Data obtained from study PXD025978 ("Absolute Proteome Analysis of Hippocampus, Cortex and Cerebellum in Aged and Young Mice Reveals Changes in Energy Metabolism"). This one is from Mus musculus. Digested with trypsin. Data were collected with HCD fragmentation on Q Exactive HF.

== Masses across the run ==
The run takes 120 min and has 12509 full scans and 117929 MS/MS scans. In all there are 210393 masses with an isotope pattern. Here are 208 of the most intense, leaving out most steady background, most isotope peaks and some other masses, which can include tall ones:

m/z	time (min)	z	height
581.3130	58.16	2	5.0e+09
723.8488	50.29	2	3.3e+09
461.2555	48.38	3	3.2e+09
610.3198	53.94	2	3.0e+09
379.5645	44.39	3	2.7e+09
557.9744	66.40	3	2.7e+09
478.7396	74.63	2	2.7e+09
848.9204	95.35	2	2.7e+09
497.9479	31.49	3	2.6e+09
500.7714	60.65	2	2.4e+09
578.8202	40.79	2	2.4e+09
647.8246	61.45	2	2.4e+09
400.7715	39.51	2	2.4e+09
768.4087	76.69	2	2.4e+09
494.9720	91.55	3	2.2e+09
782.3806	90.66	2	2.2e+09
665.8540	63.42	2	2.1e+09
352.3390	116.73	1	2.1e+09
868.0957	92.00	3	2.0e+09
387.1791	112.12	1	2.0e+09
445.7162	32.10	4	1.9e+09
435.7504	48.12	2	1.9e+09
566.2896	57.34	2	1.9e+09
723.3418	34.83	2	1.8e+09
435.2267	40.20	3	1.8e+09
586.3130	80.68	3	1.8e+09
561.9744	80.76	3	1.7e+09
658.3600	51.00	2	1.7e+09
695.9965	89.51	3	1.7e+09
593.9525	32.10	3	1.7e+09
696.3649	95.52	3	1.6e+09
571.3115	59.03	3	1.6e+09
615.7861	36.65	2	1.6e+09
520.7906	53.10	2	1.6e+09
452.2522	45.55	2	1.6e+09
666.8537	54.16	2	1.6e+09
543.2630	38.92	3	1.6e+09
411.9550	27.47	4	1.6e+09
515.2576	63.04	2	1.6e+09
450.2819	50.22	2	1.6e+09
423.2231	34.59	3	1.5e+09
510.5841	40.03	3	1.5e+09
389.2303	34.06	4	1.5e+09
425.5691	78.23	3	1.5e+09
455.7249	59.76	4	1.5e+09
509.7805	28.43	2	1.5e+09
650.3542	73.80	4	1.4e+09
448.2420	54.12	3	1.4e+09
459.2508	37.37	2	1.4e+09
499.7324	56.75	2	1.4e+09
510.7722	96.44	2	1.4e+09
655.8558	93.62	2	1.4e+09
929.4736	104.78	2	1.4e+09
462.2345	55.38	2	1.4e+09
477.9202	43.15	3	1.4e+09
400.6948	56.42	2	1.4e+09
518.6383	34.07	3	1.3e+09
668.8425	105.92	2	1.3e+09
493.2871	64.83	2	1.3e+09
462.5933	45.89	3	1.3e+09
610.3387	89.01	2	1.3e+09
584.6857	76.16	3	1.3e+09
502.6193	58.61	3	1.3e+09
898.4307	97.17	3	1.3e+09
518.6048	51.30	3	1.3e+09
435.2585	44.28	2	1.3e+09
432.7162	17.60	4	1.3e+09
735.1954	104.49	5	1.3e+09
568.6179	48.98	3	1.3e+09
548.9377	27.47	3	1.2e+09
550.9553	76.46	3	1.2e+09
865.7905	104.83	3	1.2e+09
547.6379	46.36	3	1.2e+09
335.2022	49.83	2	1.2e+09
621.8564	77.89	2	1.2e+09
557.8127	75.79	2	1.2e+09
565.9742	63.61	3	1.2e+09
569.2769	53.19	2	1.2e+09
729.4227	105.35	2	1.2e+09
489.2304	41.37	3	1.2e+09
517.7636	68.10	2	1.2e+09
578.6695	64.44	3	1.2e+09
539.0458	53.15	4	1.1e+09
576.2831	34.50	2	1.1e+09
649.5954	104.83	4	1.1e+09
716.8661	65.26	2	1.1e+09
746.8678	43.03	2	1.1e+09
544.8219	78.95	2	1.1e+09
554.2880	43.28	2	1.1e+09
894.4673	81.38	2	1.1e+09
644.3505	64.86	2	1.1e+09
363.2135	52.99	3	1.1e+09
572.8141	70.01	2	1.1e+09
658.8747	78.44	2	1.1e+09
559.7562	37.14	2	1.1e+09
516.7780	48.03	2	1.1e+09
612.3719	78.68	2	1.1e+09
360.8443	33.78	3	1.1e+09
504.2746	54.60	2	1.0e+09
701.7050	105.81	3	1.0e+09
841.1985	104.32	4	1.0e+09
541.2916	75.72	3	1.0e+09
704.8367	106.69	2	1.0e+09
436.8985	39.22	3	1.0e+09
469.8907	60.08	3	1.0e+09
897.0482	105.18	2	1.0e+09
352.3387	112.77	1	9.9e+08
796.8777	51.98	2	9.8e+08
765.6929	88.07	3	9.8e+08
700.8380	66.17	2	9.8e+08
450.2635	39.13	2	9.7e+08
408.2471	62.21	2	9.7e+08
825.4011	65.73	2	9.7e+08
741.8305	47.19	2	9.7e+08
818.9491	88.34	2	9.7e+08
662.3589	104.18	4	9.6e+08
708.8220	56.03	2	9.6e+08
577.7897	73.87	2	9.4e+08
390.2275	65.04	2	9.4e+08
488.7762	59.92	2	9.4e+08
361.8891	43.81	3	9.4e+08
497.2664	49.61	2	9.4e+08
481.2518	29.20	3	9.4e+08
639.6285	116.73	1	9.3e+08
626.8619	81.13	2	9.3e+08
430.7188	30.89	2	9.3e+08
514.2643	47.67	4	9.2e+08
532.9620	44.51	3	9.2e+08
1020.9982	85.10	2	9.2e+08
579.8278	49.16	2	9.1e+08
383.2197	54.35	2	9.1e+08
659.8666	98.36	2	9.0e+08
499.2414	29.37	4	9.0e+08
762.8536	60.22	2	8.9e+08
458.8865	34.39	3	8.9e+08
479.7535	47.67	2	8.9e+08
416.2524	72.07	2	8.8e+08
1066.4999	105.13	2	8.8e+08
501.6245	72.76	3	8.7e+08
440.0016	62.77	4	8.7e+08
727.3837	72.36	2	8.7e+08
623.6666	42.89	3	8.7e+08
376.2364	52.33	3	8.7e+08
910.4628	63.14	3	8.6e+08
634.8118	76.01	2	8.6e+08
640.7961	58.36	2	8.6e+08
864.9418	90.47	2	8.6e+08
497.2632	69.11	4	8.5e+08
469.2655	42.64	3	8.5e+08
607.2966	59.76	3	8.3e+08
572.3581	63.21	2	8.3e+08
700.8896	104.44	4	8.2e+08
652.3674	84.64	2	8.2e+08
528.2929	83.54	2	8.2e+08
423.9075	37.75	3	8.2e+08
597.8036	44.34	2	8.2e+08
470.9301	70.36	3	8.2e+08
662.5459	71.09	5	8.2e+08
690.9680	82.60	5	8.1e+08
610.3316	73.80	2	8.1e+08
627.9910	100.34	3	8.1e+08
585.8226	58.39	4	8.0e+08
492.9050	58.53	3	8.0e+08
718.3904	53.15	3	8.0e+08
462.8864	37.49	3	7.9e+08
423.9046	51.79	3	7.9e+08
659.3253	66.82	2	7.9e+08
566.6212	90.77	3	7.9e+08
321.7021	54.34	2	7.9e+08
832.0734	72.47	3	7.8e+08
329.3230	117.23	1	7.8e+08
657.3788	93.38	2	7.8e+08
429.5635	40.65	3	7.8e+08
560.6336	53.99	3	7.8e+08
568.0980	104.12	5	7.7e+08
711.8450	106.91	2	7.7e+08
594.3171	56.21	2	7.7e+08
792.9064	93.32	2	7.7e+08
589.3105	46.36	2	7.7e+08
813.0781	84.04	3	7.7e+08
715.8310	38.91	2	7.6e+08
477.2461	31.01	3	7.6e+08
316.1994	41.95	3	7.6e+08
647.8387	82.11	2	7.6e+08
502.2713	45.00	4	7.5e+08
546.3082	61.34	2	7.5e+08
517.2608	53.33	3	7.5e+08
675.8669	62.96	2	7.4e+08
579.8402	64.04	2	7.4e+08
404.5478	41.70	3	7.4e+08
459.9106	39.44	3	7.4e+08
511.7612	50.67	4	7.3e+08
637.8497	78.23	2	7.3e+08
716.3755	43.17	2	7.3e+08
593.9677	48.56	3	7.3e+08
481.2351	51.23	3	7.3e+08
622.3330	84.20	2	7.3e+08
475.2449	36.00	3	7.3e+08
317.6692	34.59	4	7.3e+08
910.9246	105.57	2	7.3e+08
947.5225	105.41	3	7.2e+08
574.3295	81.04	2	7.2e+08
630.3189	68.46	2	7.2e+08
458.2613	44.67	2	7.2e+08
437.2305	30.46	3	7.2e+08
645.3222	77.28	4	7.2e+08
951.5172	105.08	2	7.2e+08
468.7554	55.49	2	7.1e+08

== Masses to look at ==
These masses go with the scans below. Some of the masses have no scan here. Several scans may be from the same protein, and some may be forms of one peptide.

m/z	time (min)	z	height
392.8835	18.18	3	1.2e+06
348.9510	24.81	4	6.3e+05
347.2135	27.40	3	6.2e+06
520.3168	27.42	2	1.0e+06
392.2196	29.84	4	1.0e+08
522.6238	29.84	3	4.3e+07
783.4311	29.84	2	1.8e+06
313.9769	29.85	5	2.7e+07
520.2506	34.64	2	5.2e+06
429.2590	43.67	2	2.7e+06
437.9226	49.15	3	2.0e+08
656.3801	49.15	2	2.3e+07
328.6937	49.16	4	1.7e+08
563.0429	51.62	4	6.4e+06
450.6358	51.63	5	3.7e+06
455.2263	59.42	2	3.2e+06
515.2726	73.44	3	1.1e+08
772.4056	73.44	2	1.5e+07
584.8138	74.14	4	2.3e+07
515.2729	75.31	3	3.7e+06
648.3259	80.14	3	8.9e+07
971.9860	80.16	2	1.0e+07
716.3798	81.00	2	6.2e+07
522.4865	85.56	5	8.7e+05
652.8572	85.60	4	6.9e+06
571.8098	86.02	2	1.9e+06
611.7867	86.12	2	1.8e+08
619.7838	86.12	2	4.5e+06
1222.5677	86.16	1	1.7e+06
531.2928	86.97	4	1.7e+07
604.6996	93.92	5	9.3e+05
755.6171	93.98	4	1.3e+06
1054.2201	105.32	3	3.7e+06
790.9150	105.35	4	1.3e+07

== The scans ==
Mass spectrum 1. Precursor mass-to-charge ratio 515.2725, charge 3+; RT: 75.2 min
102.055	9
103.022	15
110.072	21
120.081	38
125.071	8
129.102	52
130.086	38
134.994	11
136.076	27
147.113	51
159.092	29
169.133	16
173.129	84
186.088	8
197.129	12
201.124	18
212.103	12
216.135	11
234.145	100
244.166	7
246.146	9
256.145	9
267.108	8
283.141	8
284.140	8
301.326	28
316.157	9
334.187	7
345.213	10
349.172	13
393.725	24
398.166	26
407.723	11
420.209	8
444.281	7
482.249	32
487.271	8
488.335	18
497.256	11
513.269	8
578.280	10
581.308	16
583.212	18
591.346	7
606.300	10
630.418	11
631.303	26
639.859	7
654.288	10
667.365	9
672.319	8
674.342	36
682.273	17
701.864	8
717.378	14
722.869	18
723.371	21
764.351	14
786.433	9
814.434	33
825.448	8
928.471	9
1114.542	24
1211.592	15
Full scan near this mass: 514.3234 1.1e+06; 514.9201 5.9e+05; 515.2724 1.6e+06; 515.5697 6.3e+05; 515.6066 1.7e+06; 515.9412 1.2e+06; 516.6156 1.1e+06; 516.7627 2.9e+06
Peptide: VPWNRLFPNADSK
Reliability: 0.99
Next best: none found
Ions assigned:
y(2) 234.145
y(1)-H2O 129.102
y(1) 147.113
imm F 120.081
y(1)-NH3 130.086
y(11)(2+) 674.342
int. PWNRLF 814.434
y(12)(3+) 482.249
imm W 159.092
y(6) 631.303
int. PNAD 398.166
y(12)(2+) iso1 723.371
y(12)(2+) 722.869
a(2) 169.133
y(10)(2+) 581.308
y(3) 349.172
b(2) 197.129
b(4) 497.256
y(2)-H2O 216.135
y(6)(2+) 316.157
int. PWNRL 667.365
y(4) 420.209
int. PNA 283.141

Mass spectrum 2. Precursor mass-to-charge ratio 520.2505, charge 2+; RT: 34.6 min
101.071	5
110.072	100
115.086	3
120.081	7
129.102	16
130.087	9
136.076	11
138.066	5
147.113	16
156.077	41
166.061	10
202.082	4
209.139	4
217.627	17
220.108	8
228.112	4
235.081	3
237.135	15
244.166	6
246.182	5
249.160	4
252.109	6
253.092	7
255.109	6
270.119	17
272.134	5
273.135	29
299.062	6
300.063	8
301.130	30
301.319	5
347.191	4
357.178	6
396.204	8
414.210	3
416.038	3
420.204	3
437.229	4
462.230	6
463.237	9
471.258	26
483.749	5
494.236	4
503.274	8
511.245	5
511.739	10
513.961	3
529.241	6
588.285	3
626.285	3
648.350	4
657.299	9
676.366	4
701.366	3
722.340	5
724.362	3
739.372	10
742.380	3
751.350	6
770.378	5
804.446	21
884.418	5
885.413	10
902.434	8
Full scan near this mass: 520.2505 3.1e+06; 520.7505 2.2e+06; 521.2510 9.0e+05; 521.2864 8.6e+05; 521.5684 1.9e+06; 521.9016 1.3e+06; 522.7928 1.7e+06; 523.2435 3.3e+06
Peptide: HYLDQLNH
Reliability: 0.99
Next best: none found
Ions assigned:
imm H 110.072
y(1) 156.077
b(2) 301.130
a(2) 273.135
y(2) 270.119
imm Y 136.076
prec-NH3(2+) 511.739
y(7)-NH3 885.413
y(6) 739.372
b(5) 657.299
b(3)-H2O 396.204
y(7) 902.434
y(2)-NH3 253.092
int. LDQ 357.178
b(4) 529.241
y(2)-H2O 252.109
b(6) 770.378
prec-H2O(2+) 511.245
y(6)-NH3 722.340
b(7) 884.418
y(1)-H2O 138.066
imm Q 101.071
y(4)-NH3 494.236
y(5) 626.285
b(3) 414.210

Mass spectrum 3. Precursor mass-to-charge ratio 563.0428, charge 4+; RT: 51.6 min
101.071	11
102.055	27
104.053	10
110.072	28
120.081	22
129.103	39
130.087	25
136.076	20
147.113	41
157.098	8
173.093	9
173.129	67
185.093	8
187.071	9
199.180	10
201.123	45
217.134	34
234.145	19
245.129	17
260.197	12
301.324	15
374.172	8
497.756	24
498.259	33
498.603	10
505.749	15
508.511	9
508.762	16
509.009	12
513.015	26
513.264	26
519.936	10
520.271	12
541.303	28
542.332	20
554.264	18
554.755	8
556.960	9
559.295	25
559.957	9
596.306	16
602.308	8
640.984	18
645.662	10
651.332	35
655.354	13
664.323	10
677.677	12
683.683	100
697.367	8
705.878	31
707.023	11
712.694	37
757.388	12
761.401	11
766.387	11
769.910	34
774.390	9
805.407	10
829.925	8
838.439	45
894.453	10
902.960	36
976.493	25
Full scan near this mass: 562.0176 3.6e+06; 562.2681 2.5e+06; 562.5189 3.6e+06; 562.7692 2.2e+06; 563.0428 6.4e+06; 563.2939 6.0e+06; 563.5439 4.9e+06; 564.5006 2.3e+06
Peptide: ISPFEHQTYCQRTLREIK
Reliability: 0.99
Next best: none found
Ions assigned:
y(16)(3+) 683.683
a(2) 173.129
b(2) 201.123
y(13)(2+) 838.439
y(1) 147.113
y(1)-H2O 129.103
y(17)(3+) 712.694
y(14)(2+) 902.960
y(15)(3+) 651.332
y(12)(2+) 769.910
int. PF-CO 217.134
y(11)(2+) 705.878
imm H 110.072
imm E 102.055
y(16)(4+) 513.015
y(16)(4+) iso1 513.264
y(13)(3+) 559.295
y(15)(2+) 976.493
y(1)-NH3 130.087
imm F 120.081
imm Y 136.076
int. PF 245.129
y(10)(2+) 655.354
y(2) 260.197
y(12)-NH3(2+) 761.401
imm Q 101.071
y(14)-NH3(2+) 894.453
y(11)-NH3(2+) 697.367
y(14)(3+) 602.308
int. PFE 374.172
y(13)-NH3(2+) 829.925
int. SP 185.093
int. SP-CO 157.098

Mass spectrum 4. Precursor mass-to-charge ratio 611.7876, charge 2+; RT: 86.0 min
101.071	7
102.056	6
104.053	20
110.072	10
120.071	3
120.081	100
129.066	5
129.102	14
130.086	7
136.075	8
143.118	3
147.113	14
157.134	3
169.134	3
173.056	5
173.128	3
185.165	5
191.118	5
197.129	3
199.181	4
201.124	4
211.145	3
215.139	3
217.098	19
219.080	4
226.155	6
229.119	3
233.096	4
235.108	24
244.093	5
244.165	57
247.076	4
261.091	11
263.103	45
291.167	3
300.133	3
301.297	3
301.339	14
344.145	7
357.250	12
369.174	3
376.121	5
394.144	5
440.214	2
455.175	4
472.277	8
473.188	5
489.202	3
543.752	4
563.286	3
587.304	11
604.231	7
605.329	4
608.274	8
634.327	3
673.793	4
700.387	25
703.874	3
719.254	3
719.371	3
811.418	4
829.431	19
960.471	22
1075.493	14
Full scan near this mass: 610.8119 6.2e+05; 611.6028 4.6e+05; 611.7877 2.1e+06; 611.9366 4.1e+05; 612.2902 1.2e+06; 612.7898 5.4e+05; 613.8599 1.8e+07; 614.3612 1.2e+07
Peptide: FDMELDDLPK
Reliability: 0.99
Next best: none found
Ions assigned:
imm F 120.081
y(2) 244.165
b(2) 263.103
y(6) 700.387
a(2) 235.108
y(8) 960.471
imm M 104.053
y(7) 829.431
y(1)-H2O 129.102
y(1) 147.113
y(9) 1075.493
y(3) 357.250
y(5) 587.304
int. ME 261.091
y(4) 472.277
int. LDD 344.145
y(1)-NH3 130.086
y(2)-H2O 226.155
imm E 102.056
int. ELDD 473.188
b(3) 394.144
y(7)-H2O 811.418
int. ME-CO 233.096
int. DM-CO 219.080
int. LD-CO 201.124
int. DM 247.076
int. DMEL 489.202
int. LD 229.119
int. LP 211.145

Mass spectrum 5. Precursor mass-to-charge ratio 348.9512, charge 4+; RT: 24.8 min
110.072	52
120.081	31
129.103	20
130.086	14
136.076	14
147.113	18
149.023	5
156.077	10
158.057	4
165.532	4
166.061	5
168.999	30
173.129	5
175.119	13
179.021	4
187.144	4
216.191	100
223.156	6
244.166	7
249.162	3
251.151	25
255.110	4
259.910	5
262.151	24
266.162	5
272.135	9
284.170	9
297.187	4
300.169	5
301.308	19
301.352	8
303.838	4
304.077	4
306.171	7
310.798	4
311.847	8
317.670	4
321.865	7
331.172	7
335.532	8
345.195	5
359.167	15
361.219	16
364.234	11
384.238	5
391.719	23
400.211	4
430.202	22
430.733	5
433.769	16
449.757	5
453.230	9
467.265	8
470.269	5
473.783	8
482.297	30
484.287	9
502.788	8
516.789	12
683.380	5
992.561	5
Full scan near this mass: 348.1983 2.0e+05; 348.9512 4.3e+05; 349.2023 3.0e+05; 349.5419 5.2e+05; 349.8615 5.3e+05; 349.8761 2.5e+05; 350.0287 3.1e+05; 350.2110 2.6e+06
Peptide: DRSAPVRLHVSR
Reliability: 0.99
Next best: none found
Ions assigned:
imm H 110.072
y(8)(2+) 482.297
y(2) 262.151
b(7)(2+) 391.719
b(4) 430.202
y(3) 361.219
y(7)(2+) 433.769
b(3) 359.167
y(1) 175.119
b(9)(2+) 516.789
b(2) 272.135
y(8)-NH3(2+) 473.783
a(3) 331.172
y(8)(3+) 321.865
y(6)(2+) 384.238
b(2)-NH3 255.110

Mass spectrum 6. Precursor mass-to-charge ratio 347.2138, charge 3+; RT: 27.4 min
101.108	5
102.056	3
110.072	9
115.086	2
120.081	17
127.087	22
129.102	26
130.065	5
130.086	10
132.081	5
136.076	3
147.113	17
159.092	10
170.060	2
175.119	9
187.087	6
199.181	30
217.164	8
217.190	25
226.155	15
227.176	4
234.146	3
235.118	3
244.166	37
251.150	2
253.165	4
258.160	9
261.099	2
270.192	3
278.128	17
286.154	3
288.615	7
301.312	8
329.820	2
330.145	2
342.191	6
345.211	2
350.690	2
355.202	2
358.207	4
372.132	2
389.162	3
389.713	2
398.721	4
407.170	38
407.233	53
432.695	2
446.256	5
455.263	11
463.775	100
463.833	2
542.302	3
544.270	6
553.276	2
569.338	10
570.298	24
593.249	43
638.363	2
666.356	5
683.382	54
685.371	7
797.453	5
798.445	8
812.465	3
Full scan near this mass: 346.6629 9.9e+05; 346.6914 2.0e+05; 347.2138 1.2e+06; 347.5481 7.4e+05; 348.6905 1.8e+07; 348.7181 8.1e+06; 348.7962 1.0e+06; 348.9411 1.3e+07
Peptide: ILLRGENPK
Reliability: 0.99
Next best: none found
Ions assigned:
y(8)(2+) 463.775
y(7)(2+) 407.233
y(2) 244.166
a(2) 199.181
y(1)-H2O 129.102
y(1) 147.113
y(2)-H2O 226.155
y(8)-NH3(2+) 455.263
y(1)-NH3 130.086
y(5) 544.270
imm K 101.108
b(2) 227.176
y(7)-NH3(2+) 398.721
y(3) 358.207
imm E 102.056
y(6)(2+) 350.690

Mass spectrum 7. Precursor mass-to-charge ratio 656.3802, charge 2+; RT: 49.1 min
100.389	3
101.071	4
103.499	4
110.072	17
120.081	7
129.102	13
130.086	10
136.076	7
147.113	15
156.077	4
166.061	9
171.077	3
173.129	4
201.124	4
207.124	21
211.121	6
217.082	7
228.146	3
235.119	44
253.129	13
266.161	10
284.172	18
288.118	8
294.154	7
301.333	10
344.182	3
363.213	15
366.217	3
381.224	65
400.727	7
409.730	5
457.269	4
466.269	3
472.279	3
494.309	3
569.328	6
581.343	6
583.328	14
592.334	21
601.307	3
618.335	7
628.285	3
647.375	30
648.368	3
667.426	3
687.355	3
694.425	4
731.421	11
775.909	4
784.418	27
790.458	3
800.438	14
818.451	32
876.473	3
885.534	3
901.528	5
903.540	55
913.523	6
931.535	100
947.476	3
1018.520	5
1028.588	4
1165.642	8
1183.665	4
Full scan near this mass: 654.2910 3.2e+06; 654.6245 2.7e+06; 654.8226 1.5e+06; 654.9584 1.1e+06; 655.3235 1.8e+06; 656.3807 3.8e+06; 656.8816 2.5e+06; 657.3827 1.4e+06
Peptide: ARNYLLSLPHK
Reliability: 0.99
Next best: none found
Ions assigned:
b(8) 931.535
y(3) 381.224
a(8) 903.540
int. PH 235.119
b(7) 818.451
prec-H2O(2+) 647.375
int. PH-CO 207.124
y(2) 284.172
imm H 110.072
y(3)-H2O 363.213
y(1) 147.113
b(7)-H2O 800.438
b(10)(2+) 583.328
y(1)-H2O 129.102
b(6) 731.421
y(2)-H2O 266.161
y(1)-NH3 130.086
b(10) 1165.642
b(5) 618.335
imm Y 136.076
b(7)-H2O(2+) 400.727
b(8)-H2O 913.523
b(2)-NH3 211.121
y(5) 581.343
b(7)(2+) 409.730
b(8)-H2O(2+) 457.269
y(6) 694.425
int. LS 201.124
b(9) 1028.588
int. LS-CO 173.129
a(7) 790.458
b(8)(2+) 466.269
y(4) 494.309
b(6)(2+) 366.217
b(2) 228.146
b(5)-NH3 601.307

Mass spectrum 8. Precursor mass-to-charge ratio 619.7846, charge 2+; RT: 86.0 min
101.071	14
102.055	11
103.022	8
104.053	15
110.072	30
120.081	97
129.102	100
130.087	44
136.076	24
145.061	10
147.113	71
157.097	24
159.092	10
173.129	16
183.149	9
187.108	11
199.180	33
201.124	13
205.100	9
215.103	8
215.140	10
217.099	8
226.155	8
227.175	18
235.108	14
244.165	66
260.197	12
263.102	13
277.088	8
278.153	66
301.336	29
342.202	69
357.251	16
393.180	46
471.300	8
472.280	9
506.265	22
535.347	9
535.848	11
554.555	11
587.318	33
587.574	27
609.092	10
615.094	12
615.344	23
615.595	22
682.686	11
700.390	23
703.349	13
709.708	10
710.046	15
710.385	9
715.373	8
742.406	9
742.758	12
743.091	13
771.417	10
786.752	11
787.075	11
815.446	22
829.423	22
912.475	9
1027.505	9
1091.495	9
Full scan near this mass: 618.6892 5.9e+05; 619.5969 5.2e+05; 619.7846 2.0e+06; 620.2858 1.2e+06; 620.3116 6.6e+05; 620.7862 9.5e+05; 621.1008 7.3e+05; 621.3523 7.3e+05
Compared with scan 4, the neutral mass is about 15.99 Da heavier. The peaks in common include scan 4's b(2), y(1), y(2), y(3), y(4), y(6) and y(7). Shifted by that mass: that scan's y(9) to 1091.495.
Peptide: FDM[Oxidation]ELDDLPK
Reliability: 0.99
Next best: none found
Ions assigned:
y(1)-H2O 129.102
imm F 120.081
y(1) 147.113
y(2) 244.165
y(1)-NH3 130.087
y(6) 700.390
y(7) 829.423
y(3) 357.251
imm M 104.053
a(2) 235.108
b(2) 263.102
imm E 102.055
y(9) 1091.495
y(4) 472.280
y(2)-H2O 226.155

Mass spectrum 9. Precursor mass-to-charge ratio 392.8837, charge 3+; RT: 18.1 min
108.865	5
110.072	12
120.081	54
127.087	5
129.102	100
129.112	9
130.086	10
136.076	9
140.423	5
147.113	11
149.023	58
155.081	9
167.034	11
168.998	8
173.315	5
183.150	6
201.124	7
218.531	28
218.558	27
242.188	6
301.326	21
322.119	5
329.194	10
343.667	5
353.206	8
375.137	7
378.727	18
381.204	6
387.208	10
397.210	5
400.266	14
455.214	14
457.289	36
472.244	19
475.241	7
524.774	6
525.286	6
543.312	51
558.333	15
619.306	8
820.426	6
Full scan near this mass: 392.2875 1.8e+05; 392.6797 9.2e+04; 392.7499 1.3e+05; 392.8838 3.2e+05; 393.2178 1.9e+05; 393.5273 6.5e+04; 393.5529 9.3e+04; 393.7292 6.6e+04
Peptide: KVEDFTGPRK
Reliability: 0.99
Next best: none found
Ions assigned:
y(1)-H2O 129.102
imm F 120.081
y(4) 457.289
b(4) 472.244
y(5) 558.333
b(4)-NH3 455.214
y(3) 400.266
y(1) 147.113
prec-NH3(3+) 387.208
y(1)-NH3 130.086
imm R 129.112
y(6)(2+) 353.206
b(5) 619.306
y(8)(2+) 475.241
y(9)(2+) 524.774
y(7) 820.426

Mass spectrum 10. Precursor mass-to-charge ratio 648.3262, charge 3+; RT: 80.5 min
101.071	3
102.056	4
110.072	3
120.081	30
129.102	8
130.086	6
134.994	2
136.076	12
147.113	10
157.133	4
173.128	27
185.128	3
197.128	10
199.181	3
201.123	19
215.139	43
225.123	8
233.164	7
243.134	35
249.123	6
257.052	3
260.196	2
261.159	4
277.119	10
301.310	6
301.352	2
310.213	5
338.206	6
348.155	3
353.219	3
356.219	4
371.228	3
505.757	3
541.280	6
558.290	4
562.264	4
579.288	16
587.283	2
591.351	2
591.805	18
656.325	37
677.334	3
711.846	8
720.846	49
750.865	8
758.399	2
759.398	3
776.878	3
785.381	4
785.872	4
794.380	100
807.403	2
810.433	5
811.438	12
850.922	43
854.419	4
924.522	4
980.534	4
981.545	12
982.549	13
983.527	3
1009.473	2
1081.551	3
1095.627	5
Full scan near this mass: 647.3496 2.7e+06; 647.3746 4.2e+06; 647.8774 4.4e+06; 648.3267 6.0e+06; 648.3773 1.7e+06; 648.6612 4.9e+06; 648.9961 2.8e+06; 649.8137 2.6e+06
Peptide: ELIFEETARFQPGYRS
Reliability: 0.99
Next best: none found
Ions assigned:
y(13)(2+) 794.380
y(12)(2+) 720.846
a(2) 215.139
y(14)(2+) 850.922
y(11)(2+) 656.325
b(2) 243.134
imm F 120.081
y(10)(2+) 591.805
y(5) 579.288
imm Y 136.076
int. FE 277.119
b(2)-H2O 225.123
y(12)-H2O(2+) 711.846
int. IF-CO 233.164
y(9)(2+) 541.280
int. FE-CO 249.123
b(3)-H2O 338.206
a(1) 102.056
y(13)-NH3(2+) 785.872
int. IF 261.159
b(3) 356.219
y(7) 854.419
y(5)-NH3 562.264
y(13)-H2O(2+) 785.381
y(9) 1081.551
y(8)(2+) 505.757
imm Q 101.071

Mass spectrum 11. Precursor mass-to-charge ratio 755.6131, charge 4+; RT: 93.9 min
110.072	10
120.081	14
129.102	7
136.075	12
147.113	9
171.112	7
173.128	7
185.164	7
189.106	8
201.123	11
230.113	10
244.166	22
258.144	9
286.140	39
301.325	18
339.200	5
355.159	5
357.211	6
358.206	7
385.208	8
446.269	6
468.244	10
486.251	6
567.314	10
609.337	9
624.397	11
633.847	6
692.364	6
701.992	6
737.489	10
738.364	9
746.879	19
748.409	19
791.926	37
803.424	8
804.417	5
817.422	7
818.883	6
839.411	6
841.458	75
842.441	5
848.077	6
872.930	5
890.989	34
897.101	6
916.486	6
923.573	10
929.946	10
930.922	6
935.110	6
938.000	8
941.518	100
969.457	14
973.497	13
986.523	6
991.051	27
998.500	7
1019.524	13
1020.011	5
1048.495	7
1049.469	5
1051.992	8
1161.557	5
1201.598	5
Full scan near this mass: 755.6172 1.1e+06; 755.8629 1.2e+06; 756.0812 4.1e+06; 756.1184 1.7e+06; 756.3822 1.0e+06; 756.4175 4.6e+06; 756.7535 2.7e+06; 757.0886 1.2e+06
Peptide: ICDFGLARVADPDHDHTGFLTEYVATR
Reliability: 0.90
Next best: none found
Ions assigned:
y(26)(3+) 969.457
imm F 120.081
imm Y 136.075
y(8)-NH3(2+) 468.244
y(16)(2+) 929.946
imm H 110.072
y(5) 609.337
y(6) 738.364
a(2) 189.106
y(25)(3+) 935.110
y(4) 446.269
y(7) 839.411
b(11) 1161.557

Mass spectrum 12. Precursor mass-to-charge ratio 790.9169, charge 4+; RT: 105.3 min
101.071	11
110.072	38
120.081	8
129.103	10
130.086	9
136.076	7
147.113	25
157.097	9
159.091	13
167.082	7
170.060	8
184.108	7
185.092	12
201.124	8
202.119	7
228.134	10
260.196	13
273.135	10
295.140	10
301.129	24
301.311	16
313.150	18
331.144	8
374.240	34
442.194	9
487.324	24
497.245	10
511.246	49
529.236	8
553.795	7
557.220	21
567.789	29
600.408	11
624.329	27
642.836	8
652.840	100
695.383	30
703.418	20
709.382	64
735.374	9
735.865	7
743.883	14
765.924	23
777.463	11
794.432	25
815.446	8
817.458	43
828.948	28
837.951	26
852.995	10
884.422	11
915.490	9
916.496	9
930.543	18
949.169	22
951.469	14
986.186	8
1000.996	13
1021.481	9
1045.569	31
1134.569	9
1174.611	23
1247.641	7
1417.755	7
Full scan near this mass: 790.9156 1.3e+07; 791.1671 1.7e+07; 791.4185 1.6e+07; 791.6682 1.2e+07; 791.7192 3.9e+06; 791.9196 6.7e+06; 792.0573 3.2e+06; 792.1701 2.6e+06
Against scan 2, the neutral mass is about 2121.15 Da heavier. The peaks in common include that scan's b(2), b(4) and b(7).
Peptide: HYLDQLNHILGILGSPSQEDLNCIINLK
Reliability: 0.99
Next best: none found
Ions assigned:
b(11)(2+) 652.840
b(12)(2+) 709.382
b(8)(2+) 511.246
y(7) 817.458
imm H 110.072
y(3) 374.240
y(9) 1045.569
b(9)(2+) 567.789
b(15)-H2O(2+) 828.948
b(10)(2+) 624.329
b(15)(2+) 837.951
b(14)(2+) 794.432
y(1) 147.113
b(2) 301.129
y(4) 487.324
y(10) 1174.611
b(13)(2+) 765.924
int. PSQED 557.220
y(6) 703.418
y(8) 930.543
int. PSQ 313.150
y(13)(2+) 743.883
y(2) 260.196
int. SP 185.092
b(7) 884.422
y(5) 600.408
imm Q 101.071
a(2) 273.135
y(1)-H2O 129.103
int. LN 228.134
int. PSQ-H2O 295.140
y(13)-NH3(2+) 735.374
b(8) 1021.481
int. PSQE 442.194
y(1)-NH3 130.086
int. SP-CO 157.097
b(9) 1134.569
y(11)-H2O(2+) 642.836
int. LNC 331.144
b(4) 529.236
b(10) 1247.641
int. SP-H2O 167.082
b(12) 1417.755
imm Y 136.076

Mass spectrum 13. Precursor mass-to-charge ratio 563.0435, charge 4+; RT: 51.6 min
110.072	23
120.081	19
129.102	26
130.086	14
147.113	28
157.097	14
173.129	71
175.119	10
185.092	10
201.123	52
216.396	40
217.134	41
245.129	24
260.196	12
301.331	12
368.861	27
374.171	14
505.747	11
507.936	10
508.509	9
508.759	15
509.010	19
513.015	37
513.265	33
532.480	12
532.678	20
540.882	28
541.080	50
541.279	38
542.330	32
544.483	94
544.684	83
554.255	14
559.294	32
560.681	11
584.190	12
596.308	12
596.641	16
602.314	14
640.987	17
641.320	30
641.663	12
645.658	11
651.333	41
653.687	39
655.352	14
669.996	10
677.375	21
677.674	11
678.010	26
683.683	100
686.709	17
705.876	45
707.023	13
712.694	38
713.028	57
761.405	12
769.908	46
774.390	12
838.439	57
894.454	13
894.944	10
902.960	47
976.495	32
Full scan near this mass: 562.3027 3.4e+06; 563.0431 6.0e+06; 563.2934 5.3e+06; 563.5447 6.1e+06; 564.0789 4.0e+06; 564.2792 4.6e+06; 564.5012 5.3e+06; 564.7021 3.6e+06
The same precursor as scan 3 and at about the same time. The peaks in common include that scan's y(13)(3+), y(14)(2+), y(14)(3+), y(15)(2+), y(15)(3+), y(16)(3+), y(16)(4+) and y(17)(3+).
Peptide: ISPFEHQTYCQRTLREIK
Reliability: 0.99
Next best: none found
Ions assigned:
y(16)(3+) 683.683
a(2) 173.129
y(17)(3+) iso1 713.028
y(13)(2+) 838.439
b(2) 201.123
y(14)(2+) 902.960
y(12)(2+) 769.908
y(11)(2+) 705.876
y(15)(3+) 651.333
int. PF-CO 217.134
y(17)(3+) 712.694
y(16)(4+) 513.015
y(16)(4+) iso1 513.265
y(13)(3+) 559.294
y(15)(2+) 976.495
y(1) 147.113
y(1)-H2O 129.102
int. PF 245.129
imm H 110.072
imm F 120.081
int. SP-CO 157.097
y(1)-NH3 130.086
int. PFE 374.171
y(10)(2+) 655.352
y(14)(3+) 602.314
y(14)-NH3(2+) 894.454
y(2) 260.196
int. SP 185.092

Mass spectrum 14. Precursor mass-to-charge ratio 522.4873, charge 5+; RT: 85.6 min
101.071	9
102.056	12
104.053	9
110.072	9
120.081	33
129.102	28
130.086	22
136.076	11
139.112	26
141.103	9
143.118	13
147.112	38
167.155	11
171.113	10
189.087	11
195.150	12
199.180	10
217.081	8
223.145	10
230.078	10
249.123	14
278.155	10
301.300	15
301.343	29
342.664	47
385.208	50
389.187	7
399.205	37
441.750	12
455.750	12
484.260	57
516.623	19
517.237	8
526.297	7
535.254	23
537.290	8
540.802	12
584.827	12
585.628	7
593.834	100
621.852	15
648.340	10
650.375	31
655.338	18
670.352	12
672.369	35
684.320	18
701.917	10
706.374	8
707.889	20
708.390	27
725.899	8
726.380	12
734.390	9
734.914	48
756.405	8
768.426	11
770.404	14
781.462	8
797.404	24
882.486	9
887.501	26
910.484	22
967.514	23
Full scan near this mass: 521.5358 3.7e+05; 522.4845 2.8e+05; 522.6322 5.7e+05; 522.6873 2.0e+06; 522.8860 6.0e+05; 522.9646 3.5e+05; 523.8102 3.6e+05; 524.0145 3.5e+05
Peptide: FRHENIIGINDIIRAPTIEQMK
Reliability: 0.99
Next best: none found
Ions assigned:
y(10)(2+) 593.834
b(8)(2+) 484.260
b(5)(2+) 342.664
y(1) 147.112
b(6)(2+) 399.205
imm F 120.081
y(11)(2+) 650.375
y(1)-H2O 129.102
y(12)(2+) iso1 708.390
b(6) 797.404
b(8) 967.514
y(4) 535.254
y(1)-NH3 130.086
b(7) 910.484
y(12)(2+) 707.889
b(5) 684.320
b(11)(2+) 655.338
int. IG-CO 143.118
y(10)-H2O(2+) 584.827
imm E 102.056
b(7)(2+) 455.750
b(9)(2+) 540.802
b(13)(2+) 768.426
y(2) 278.155
y(5) 648.340
int. ND 230.078
int. IG 171.113
imm M 104.053
imm H 110.072
imm Q 101.071
y(4)-H2O 517.237
y(13)-NH3(2+) 756.405
y(9)(2+) 537.290
y(3)-NH3 389.187

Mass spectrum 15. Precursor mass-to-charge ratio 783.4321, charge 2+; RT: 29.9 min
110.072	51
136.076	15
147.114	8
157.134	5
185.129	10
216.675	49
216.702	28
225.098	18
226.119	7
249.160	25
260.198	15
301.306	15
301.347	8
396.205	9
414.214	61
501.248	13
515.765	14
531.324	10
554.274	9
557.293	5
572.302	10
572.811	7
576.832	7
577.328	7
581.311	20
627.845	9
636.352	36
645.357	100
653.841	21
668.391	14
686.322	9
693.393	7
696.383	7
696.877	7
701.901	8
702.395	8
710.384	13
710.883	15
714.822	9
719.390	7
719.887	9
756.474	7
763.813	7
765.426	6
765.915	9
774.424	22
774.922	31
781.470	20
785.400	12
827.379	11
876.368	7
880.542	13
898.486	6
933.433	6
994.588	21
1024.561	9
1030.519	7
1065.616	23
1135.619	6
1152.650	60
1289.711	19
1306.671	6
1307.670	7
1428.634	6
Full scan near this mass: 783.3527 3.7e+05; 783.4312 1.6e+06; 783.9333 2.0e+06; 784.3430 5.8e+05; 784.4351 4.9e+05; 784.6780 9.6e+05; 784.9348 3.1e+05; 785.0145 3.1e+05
Peptide: YIHSANVLHRDLK
Reliability: 0.99
Next best: none found
Ions assigned:
y(11)(2+) 645.357
b(3) 414.214
y(10) 1152.650
imm H 110.072
y(11)-H2O(2+) 636.352
prec-NH3(2+) 774.922
a(2) 249.160
y(9) 1065.616
prec-H2O(2+) 774.424
y(8) 994.588
b(11)(2+) 653.841
y(6) 781.470
y(11) 1289.711
int. HS 225.098
y(2) 260.198
imm Y 136.076
b(12)(2+) iso1 710.883
y(5) 668.391
y(7) 880.542
b(4) 501.248
b(12)(2+) 710.384
b(7) 785.400
y(4) 531.324
b(3)-H2O 396.205
b(5)-H2O 554.274
b(6) 686.322
y(1) 147.114
y(12)(2+) 701.901
b(11) iso1 1307.670
y(10)(2+) iso1 577.328
y(12)-NH3(2+) 693.393
y(10)(2+) 576.832
y(10)-NH3 1135.619
b(8) 898.486
b(11) 1306.671

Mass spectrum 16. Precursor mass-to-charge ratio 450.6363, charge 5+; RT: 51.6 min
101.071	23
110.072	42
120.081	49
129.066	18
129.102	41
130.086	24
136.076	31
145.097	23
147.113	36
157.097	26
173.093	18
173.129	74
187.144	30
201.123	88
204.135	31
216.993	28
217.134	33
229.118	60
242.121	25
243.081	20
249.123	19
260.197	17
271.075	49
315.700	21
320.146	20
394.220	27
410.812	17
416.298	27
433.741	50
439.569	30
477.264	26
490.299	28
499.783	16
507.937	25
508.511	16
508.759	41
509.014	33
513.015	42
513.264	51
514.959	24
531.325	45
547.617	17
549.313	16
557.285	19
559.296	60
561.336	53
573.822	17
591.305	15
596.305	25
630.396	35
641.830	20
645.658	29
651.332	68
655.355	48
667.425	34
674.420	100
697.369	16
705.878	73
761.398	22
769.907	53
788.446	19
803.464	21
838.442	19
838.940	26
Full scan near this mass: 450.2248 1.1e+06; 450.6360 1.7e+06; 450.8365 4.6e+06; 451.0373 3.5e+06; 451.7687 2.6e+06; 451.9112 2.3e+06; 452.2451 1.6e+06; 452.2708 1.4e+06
Same neutral mass as scan 13, at another charge and at about the same time. Recurring here: that scan's y(1), y(2), y(10)(2+), y(11)(2+), y(12)(2+), y(13)(2+), y(13)(3+) and y(15)(3+).
Peptide: ISPFEHQTYCQRTLREIK
Reliability: 0.99
Next best: none found
Ions assigned:
b(2) 201.123
a(2) 173.129
y(11)(2+) 705.878
y(15)(3+) 651.332
y(13)(3+) 559.296
y(12)(2+) 769.907
imm F 120.081
y(10)(2+) 655.355
imm H 110.072
y(1)-H2O 129.102
y(1) 147.113
imm Y 136.076
y(13)(2+) iso1 838.940
y(1)-NH3 130.086
imm Q 101.071
y(12)-NH3(2+) 761.398
y(13)(2+) 838.442
y(9)(2+) 573.822
y(2) 260.197
y(11)-NH3(2+) 697.369

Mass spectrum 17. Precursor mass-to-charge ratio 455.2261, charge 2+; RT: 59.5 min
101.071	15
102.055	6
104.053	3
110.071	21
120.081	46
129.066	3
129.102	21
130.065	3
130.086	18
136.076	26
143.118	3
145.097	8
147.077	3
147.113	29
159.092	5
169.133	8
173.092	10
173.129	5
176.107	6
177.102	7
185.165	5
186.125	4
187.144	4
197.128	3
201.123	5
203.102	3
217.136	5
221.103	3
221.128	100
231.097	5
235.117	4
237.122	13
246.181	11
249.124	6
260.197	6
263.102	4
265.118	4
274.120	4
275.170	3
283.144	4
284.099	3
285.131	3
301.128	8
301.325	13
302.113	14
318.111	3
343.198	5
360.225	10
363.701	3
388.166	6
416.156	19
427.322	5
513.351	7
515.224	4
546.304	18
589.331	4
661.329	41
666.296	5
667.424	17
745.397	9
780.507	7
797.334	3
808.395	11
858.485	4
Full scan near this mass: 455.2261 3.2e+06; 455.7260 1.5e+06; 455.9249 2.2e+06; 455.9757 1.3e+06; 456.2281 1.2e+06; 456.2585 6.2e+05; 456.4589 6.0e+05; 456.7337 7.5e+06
Peptide: TFDWNVK
Reliability: 0.99
Next best: none found
Ions assigned:
a(2) 221.128
imm F 120.081
y(5) 661.329
y(1) 147.113
y(1)-H2O 129.102
int. DWN 416.156
y(1)-NH3 130.086
y(4) 546.304
int. DW 302.113
y(2) 246.181
y(6) 808.395
y(3) 360.225
int. WN 301.128
b(2) 249.124
imm W 159.092
y(3)-NH3 343.198
int. DWNV 515.224
int. FD 263.102
int. DW-CO 274.120

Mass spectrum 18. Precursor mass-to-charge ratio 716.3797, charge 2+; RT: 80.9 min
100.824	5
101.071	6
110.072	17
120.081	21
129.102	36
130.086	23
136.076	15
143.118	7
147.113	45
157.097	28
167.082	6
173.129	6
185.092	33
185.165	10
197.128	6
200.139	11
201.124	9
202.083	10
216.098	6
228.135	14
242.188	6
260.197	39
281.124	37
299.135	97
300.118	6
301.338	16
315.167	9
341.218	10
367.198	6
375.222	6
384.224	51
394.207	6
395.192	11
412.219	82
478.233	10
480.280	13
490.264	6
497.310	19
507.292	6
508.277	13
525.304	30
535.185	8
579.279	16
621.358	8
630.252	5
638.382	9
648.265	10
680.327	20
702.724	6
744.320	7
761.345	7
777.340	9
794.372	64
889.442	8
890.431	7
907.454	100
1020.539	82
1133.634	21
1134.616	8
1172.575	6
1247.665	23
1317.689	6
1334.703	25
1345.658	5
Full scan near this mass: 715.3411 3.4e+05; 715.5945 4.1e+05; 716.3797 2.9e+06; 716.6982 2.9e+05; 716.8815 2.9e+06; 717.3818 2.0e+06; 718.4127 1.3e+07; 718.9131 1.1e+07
Peptide: PSNLLINTTCDLK
Reliability: 0.65
Next best: PSNLLLNTTCDLK (0.35)
Ions assigned (first sequence):
y(8) 907.454
b(3) 299.135
b(4) 412.219
y(9) 1020.539
y(7) 794.372
a(4) 384.224
y(1) 147.113
y(2) 260.197
b(3)-H2O 281.124
y(1)-H2O 129.102
b(2) 185.092
b(5) 525.304
a(2) 157.097
y(12) 1334.703
y(11) 1247.665
y(1)-NH3 130.086
y(10) 1133.634
y(6) 680.327
a(5) 497.310
y(5) 579.279
int. NL 228.135
b(5)-NH3 508.277
b(4)-NH3 395.192
int. NL-CO 200.139
int. NLL 341.218
y(4) 478.233
int. SN 202.083
y(7)-NH3 777.340
b(6) 638.382
int. SNL 315.167
y(8)-H2O 889.442
b(6)-NH3 621.358
y(8)-NH3 890.431
y(2)-H2O 242.188
y(3) 375.222
b(2)-H2O 167.082
b(5)-H2O 507.292
int. NT 216.098
b(4)-H2O 394.207

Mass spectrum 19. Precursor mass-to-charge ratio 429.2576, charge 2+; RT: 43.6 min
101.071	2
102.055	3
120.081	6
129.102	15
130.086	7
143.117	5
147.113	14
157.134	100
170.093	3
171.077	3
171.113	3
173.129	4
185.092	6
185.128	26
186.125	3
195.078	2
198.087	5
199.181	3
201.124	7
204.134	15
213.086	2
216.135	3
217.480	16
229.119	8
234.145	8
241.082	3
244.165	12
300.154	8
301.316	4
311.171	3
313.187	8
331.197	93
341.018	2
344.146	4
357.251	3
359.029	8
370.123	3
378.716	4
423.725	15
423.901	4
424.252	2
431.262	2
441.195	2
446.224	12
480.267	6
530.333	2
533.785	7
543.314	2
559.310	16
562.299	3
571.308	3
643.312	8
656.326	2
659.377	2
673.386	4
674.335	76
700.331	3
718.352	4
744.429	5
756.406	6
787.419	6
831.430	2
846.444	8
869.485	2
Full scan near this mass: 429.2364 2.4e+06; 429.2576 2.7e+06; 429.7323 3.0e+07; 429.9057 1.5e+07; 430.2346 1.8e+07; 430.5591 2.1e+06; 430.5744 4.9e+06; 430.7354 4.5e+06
Peptide: IAELAGVGK
Reliability: 0.98
Next best: none found
Ions assigned:
a(2) 157.134
b(2) 185.128
y(2) 204.134
y(1)-H2O 129.102
y(1) 147.113
y(1)-NH3 130.086
y(8) 744.429
y(7) 673.386
y(5)(2+) 216.135
y(2)-H2O 186.125
imm E 102.055
y(5) 431.262
Likely interfering peptide: ALDLDPSK/2 at m/z 429.73, with y(2) 234.145, b(3) 300.154, y(3) 331.197, y(4) 446.224, y(5) 559.310, y(6) 674.335, y(7) 787.419

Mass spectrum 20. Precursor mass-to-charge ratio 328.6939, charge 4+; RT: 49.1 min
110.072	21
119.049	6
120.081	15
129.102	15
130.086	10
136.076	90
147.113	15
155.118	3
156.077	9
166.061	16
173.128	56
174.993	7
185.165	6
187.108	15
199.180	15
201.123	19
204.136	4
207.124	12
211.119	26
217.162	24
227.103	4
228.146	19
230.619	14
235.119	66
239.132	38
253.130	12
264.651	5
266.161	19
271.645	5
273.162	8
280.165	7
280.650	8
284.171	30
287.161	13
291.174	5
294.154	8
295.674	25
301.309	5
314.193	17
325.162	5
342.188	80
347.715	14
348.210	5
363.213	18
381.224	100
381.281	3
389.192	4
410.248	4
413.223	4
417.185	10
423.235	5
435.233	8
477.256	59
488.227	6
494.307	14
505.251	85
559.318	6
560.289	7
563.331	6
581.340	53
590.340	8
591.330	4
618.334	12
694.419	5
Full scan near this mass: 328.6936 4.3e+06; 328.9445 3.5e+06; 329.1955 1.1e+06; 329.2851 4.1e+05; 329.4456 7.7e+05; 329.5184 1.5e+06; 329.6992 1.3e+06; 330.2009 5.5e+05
Same neutral mass as scan 7, at another charge and at about the same time. The peaks in common include that scan's b(2), b(5), y(1), y(2), y(3), y(4), y(5) and y(6).
Peptide: ARNYLLSLPHK
Reliability: 0.99
Next best: none found
Ions assigned:
y(3) 381.224
imm Y 136.076
b(4) 505.251
b(3) 342.188
int. PH 235.119
a(4) 477.256
int. LS-CO 173.128
y(5) 581.340
y(2) 284.171
b(2)-NH3 211.119
imm H 110.072
int. LS 201.123
b(2) 228.146
y(2)-H2O 266.161
y(3)-H2O 363.213
a(3) 314.193
y(1)-H2O 129.102
y(1) 147.113
y(4) 494.307
y(6)(2+) 347.715
b(4)(2+) 253.130
int. PH-CO 207.124
b(5) 618.334
y(1)-NH3 130.086
a(5) 590.340
int. SLPH 435.233
b(4)-NH3 488.227
y(5)-H2O 563.331
b(3)-NH3 325.162
y(6) 694.419
y(5)(2+) 291.174

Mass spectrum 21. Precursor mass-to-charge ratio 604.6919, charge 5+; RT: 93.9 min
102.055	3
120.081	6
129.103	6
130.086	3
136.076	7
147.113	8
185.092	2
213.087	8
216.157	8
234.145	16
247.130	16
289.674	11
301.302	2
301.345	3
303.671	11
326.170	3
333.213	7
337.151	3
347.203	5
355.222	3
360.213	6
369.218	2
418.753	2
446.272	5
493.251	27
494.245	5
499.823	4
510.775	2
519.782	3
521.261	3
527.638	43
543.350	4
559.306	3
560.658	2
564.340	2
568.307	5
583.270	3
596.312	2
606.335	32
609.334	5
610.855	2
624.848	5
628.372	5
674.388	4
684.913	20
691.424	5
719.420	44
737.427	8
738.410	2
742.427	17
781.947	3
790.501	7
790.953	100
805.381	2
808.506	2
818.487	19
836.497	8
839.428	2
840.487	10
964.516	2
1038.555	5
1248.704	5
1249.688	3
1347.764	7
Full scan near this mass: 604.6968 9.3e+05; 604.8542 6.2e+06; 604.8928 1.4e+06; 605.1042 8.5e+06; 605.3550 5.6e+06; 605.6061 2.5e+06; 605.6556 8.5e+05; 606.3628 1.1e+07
The same neutral mass as scan 11, in a different charge state and at about the same time. Shared peaks include that scan's y(4), y(5) and y(7).
Peptide: ICDFGLARVADPDHDHTGFLTEYVATR
Reliability: 0.60
Next best: none found
Ions assigned:
imm Y 136.076
imm F 120.081
y(3) 347.203
y(5) 609.334
y(4) 446.272
imm E 102.055
y(7) 839.428
Likely interfering peptide: EPQRLLVPDIQEIRVSPIVSK/4 at m/z 604.85, with y(1) 147.113, y(2) 234.145, y(3) 333.213, y(5) 543.350, b(6) 737.427, b(7) 836.497

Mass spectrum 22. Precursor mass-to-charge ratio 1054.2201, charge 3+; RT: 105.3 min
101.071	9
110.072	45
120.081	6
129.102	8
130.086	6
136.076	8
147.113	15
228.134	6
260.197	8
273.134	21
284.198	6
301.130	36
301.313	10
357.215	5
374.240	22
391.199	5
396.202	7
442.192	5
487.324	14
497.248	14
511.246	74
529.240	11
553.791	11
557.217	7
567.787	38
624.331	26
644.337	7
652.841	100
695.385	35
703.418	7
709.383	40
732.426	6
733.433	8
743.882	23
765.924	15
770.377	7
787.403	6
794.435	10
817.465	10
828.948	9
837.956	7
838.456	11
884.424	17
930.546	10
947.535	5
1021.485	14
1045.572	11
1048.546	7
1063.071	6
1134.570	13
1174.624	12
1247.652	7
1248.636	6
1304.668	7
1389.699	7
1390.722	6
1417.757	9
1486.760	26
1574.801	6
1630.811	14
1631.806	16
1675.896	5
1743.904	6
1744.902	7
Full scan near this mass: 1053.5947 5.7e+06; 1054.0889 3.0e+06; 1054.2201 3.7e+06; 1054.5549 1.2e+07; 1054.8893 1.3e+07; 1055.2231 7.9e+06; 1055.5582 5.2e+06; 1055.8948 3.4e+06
Same neutral mass as scan 12, in a different charge state and at about the same time. Recurring here: scan 12's y(3), y(4), y(6), y(7), y(8), y(9), y(10) and y(13)(2+).
Peptide: HYLDQLNHILGILGSPSQEDLNCIINLK
Reliability: 0.99
Next best: none found
Ions assigned:
b(11)(2+) 652.841
b(8)(2+) 511.246
imm H 110.072
b(12)(2+) 709.383
b(9)(2+) 567.787
b(2) 301.130
y(13) 1486.760
b(10)(2+) 624.331
y(13)(2+) 743.882
y(3) 374.240
a(2) 273.134
b(7) 884.424
y(15) iso1 1631.806
b(13)(2+) 765.924
y(1) 147.113
y(15) 1630.811
b(8) 1021.485
y(4) 487.324
b(9) 1134.570
y(10) 1174.624
y(9) 1045.572
b(4) 529.240
b(15)(2+) iso1 838.456
b(14)(2+) 794.435
y(7) 817.465
y(8) 930.546
b(12) 1417.757
imm Q 101.071
b(15)-H2O(2+) 828.948
y(2) 260.197
y(1)-H2O 129.102
imm Y 136.076
y(6) 703.418
b(10) 1247.652
b(3)-H2O 396.202
y(12) 1389.699
b(11) 1304.668
b(15)(2+) 837.956
prec-NH3(3+) 1048.546
int. PSQED 557.217
b(6) 770.377
y(16) iso1 1744.902
y(1)-NH3 130.086
y(14)(2+) 787.403
int. ILG 284.198
y(16) 1743.904
int. LN 228.134
int. PSQE 442.192
y(3)-NH3 357.215

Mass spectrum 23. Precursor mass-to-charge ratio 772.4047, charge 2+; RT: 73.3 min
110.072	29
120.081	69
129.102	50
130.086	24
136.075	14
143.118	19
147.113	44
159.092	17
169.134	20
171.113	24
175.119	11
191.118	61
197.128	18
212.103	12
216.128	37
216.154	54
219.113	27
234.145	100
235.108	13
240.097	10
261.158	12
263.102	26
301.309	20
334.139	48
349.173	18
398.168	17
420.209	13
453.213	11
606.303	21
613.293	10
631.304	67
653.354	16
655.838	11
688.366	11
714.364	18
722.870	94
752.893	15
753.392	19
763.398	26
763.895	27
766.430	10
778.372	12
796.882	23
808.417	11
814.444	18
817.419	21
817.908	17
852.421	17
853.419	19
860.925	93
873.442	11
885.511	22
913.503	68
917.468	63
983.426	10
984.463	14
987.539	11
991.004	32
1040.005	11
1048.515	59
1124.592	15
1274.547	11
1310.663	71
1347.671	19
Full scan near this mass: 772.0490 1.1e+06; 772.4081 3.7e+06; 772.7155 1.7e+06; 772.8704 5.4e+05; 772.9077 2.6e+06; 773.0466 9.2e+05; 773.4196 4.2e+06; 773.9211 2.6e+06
The same neutral mass as scan 1, in a different charge state, but 2 min earlier. The peaks in common include scan 1's b(2), y(1), y(2), y(3), y(4), y(6) and y(12)(2+).
Peptide: VPWNRLFPNADSK
Reliability: 0.99
Next best: none found
Ions assigned:
y(2) 234.145
y(12)(2+) 722.870
b(11) 1310.663
imm F 120.081
b(7) 913.503
y(6) 631.304
y(1)-H2O 129.102
y(1) 147.113
prec-NH3(2+) 763.895
prec-H2O(2+) 763.398
y(1)-NH3 130.086
a(7) 885.511
a(2) 169.134
y(11) 1347.671
y(3) 349.173
b(2) 197.128
imm W 159.092
int. PNAD 398.168
b(5) 653.354
b(9) 1124.592
y(4) 420.209
int. PN 212.103
y(7) 778.372
int. LF 261.158
y(8)-H2O 873.442
b(11)(2+) 655.838
b(6) 766.430
y(6)-H2O 613.293

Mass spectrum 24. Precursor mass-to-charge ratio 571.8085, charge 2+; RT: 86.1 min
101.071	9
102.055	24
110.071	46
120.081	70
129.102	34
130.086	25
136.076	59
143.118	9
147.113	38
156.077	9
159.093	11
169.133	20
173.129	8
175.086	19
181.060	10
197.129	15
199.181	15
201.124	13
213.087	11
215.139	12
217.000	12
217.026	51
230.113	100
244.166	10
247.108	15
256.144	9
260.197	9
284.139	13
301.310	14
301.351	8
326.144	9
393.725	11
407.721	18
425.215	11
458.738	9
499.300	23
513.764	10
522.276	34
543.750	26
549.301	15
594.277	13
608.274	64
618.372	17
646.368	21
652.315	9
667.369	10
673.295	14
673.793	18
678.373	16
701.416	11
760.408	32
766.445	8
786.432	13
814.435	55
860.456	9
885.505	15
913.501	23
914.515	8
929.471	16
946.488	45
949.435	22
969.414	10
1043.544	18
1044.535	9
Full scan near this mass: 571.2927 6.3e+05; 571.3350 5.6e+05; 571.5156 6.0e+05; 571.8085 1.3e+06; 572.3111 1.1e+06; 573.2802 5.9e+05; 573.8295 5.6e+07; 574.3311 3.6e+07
Relative to scan 23, this peptide measures about 401.19 Da lighter. The peaks in common include scan 23's b(2), b(6) and b(7). Moved by the same mass, divided by the ion's charge: that scan's y(6) to 230.113 (y(2) here), y(11) to 946.488 (y(7) here), y(12)(2+) to 522.276 (y(8)(2+) here).
Peptide: VPWNRLFPN
Reliability: 0.99
Next best: none found
Ions assigned:
y(2) 230.113
imm F 120.081
int. PWNRLF 814.435
y(7) 946.488
y(8)(2+) 522.276
y(6) 760.408
b(7) 913.501
y(5) 646.368
a(2) 169.133
y(8) 1043.544
y(7)-NH3 929.471
a(7) 885.505
b(2) 197.129
y(2)-NH3 213.087
imm W 159.093
int. PWNRL 667.369
y(8)-NH3(2+) 513.764
b(6) 766.445

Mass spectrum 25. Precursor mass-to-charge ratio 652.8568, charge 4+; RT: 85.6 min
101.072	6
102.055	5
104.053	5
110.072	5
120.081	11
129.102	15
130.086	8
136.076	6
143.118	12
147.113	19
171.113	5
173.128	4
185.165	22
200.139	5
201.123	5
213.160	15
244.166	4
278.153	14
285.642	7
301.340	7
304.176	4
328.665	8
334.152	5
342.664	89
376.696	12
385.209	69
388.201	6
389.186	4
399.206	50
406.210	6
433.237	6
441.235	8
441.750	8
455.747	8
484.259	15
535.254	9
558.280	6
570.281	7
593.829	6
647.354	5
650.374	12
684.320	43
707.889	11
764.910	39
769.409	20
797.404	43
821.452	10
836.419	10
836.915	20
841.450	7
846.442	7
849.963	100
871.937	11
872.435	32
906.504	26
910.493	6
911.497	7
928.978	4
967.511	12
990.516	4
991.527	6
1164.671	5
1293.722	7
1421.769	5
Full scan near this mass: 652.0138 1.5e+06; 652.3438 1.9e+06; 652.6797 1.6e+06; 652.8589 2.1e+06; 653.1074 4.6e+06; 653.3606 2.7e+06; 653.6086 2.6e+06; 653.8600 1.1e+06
The same neutral mass as scan 14, in a different charge state and at about the same time. Recurring here: scan 14's b(8), b(8)(2+), y(1), y(2), y(4), y(10)(2+), y(11)(2+) and y(12)(2+).
Peptide: FRHENIIGINDIIRAPTIEQMK
Reliability: 0.99
Next best: none found
Ions assigned:
y(15)(2+) 849.963
b(5)(2+) 342.664
b(6)(2+) 399.206
b(6) 797.404
b(5) 684.320
y(13)(2+) 764.910
y(16)(2+) 906.504
a(6) 769.409
y(1) 147.113
y(1)-H2O 129.102
b(8)(2+) 484.259
y(2) 278.153
y(11)(2+) 650.374
b(8) 967.511
int. IG-CO 143.118
y(12)(2+) 707.889
imm F 120.081
y(14)(2+) 821.452
y(4) 535.254
y(1)-NH3 130.086
b(7)(2+) 455.747
b(3) 441.235
b(4) 570.281
b(7) iso1 911.497
b(4)(2+) 285.642
y(15)-NH3(2+) 841.450
y(7) 846.442
b(7) 910.493
imm Q 101.072
y(10)(2+) 593.829
y(3) 406.210
y(3)-H2O 388.201
imm H 110.072
imm M 104.053
int. IG 171.113
b(5)-NH3(2+) 334.152
imm E 102.055
b(2) 304.176
y(3)-NH3 389.186

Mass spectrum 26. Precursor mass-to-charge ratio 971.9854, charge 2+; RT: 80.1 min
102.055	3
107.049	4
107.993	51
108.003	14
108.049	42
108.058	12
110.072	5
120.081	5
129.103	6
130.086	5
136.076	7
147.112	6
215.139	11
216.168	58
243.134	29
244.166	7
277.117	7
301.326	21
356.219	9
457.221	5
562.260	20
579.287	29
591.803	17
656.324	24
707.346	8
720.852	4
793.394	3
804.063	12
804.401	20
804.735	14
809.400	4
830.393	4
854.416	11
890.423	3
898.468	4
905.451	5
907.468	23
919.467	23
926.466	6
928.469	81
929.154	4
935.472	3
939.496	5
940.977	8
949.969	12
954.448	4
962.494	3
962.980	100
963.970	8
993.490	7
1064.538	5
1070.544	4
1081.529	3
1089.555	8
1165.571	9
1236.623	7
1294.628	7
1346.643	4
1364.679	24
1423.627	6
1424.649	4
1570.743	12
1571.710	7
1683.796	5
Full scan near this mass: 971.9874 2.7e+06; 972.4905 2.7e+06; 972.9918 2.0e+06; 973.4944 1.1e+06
The same neutral mass as scan 10, in a different charge state and at about the same time. The peaks in common include scan 10's b(2), b(3), y(5), y(7), y(10)(2+), y(11)(2+) and y(12)(2+).
Peptide: ELIFEETARFQPGYRS
Reliability: 0.99
Next best: none found
Ions assigned:
prec-H2O(2+) 962.980
y(5) 579.287
b(2) 243.134
b(11) 1364.679
y(11)(2+) 656.324
y(15)(2+) 907.468
b(15)(2+) 919.467
y(5)-NH3 562.260
y(10)(2+) 591.803
y(13)-NH3 1570.743
a(2) 215.139
y(7) 854.416
b(3) 356.219
y(10)-NH3 1165.571
y(6) 707.346
b(9) 1089.555
b(10) 1236.623
y(8)-NH3 993.490
imm Y 136.076
y(11)-NH3 1294.628
int. FE 277.117
imm F 120.081
y(14)-NH3 1683.796
y(15)-H2O(2+) 898.468
y(12)(2+) 720.852
a(1) 102.055

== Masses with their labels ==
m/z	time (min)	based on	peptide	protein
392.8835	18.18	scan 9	KVEDFTGPRK	Arxes1
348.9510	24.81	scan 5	DRSAPVRLHVSR	Arxes1
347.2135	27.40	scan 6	ILLRGENPK	Arxes1
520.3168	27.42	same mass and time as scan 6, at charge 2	ILLRGENPK	Arxes1
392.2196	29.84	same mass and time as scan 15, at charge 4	YIHSANVLHRDLK	Mapk1 (or a close relative)
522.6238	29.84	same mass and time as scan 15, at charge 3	YIHSANVLHRDLK	Mapk1 (or a close relative)
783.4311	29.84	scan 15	YIHSANVLHRDLK	Mapk1 (or a close relative)
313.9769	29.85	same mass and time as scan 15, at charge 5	YIHSANVLHRDLK	Mapk1 (or a close relative)
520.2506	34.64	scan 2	HYLDQLNH	Mapk1 (or a close relative)
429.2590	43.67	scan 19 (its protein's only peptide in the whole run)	IAELAGVGK	Foxred1 (rests on one peptide)
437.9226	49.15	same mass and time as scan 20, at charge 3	ARNYLLSLPHK	Mapk1
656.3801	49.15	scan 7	ARNYLLSLPHK	Mapk1
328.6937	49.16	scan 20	ARNYLLSLPHK	Mapk1
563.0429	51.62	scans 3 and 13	ISPFEHQTYCQRTLREIK	Mapk1
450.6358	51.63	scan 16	ISPFEHQTYCQRTLREIK	Mapk1
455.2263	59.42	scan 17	TFDWNVK	Arxes1
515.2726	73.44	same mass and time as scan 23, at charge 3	VPWNRLFPNADSK	Mapk1
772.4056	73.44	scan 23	VPWNRLFPNADSK	Mapk1
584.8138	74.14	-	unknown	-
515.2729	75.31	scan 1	VPWNRLFPNADSK	Mapk1
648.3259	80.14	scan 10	ELIFEETARFQPGYRS	Mapk1
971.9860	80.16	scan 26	ELIFEETARFQPGYRS	Mapk1
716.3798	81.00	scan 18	PSNLLINTTCDLK (I or L uncertain)	Mapk1 (or a close relative)
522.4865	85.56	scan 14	FRHENIIGINDIIRAPTIEQMK	Mapk1
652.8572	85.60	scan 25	FRHENIIGINDIIRAPTIEQMK	Mapk1
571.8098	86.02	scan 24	VPWNRLFPN	Mapk1
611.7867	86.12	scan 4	FDMELDDLPK	Mapk1 (or a close relative)
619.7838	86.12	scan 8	FDM[Oxidation]ELDDLPK	Mapk1 (or a close relative)
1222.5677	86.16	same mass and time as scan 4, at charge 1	FDMELDDLPK	Mapk1 (or a close relative)
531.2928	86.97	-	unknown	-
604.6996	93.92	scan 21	ICDFGLARVADPDHDHTGFLTEYVATR (uncertain)	Mapk1, if the peptide is right
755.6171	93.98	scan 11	ICDFGLARVADPDHDHTGFLTEYVATR	Mapk1
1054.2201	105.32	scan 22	HYLDQLNHILGILGSPSQEDLNCIINLK	Mapk1
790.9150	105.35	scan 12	HYLDQLNHILGILGSPSQEDLNCIINLK	Mapk1

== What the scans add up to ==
- Scans 1, 2, 3, 4, 7, 8, 10, 11, 12, 13, 14, 15, 16, 18, 20, 22, 23, 24, 25 and 26: 12 peptides of Mitogen-activated protein kinase 1 (Mapk1, P63085). These scans cover residues 54-71, 76-97, 137-189, 230-268, 271-283, 329-338 and 343-358 of its 358 residues. 4 of the peptides could also come from a close relative. Scan 21 may belong here too.
- Scans 5, 6, 9 and 17: 4 peptides of Adipocyte-related X-chromosome expressed sequence 1 (Arxes1, C0HK79). These scans cover residues 34-45, 50-59, 77-83 and 109-117 of its 180 residues.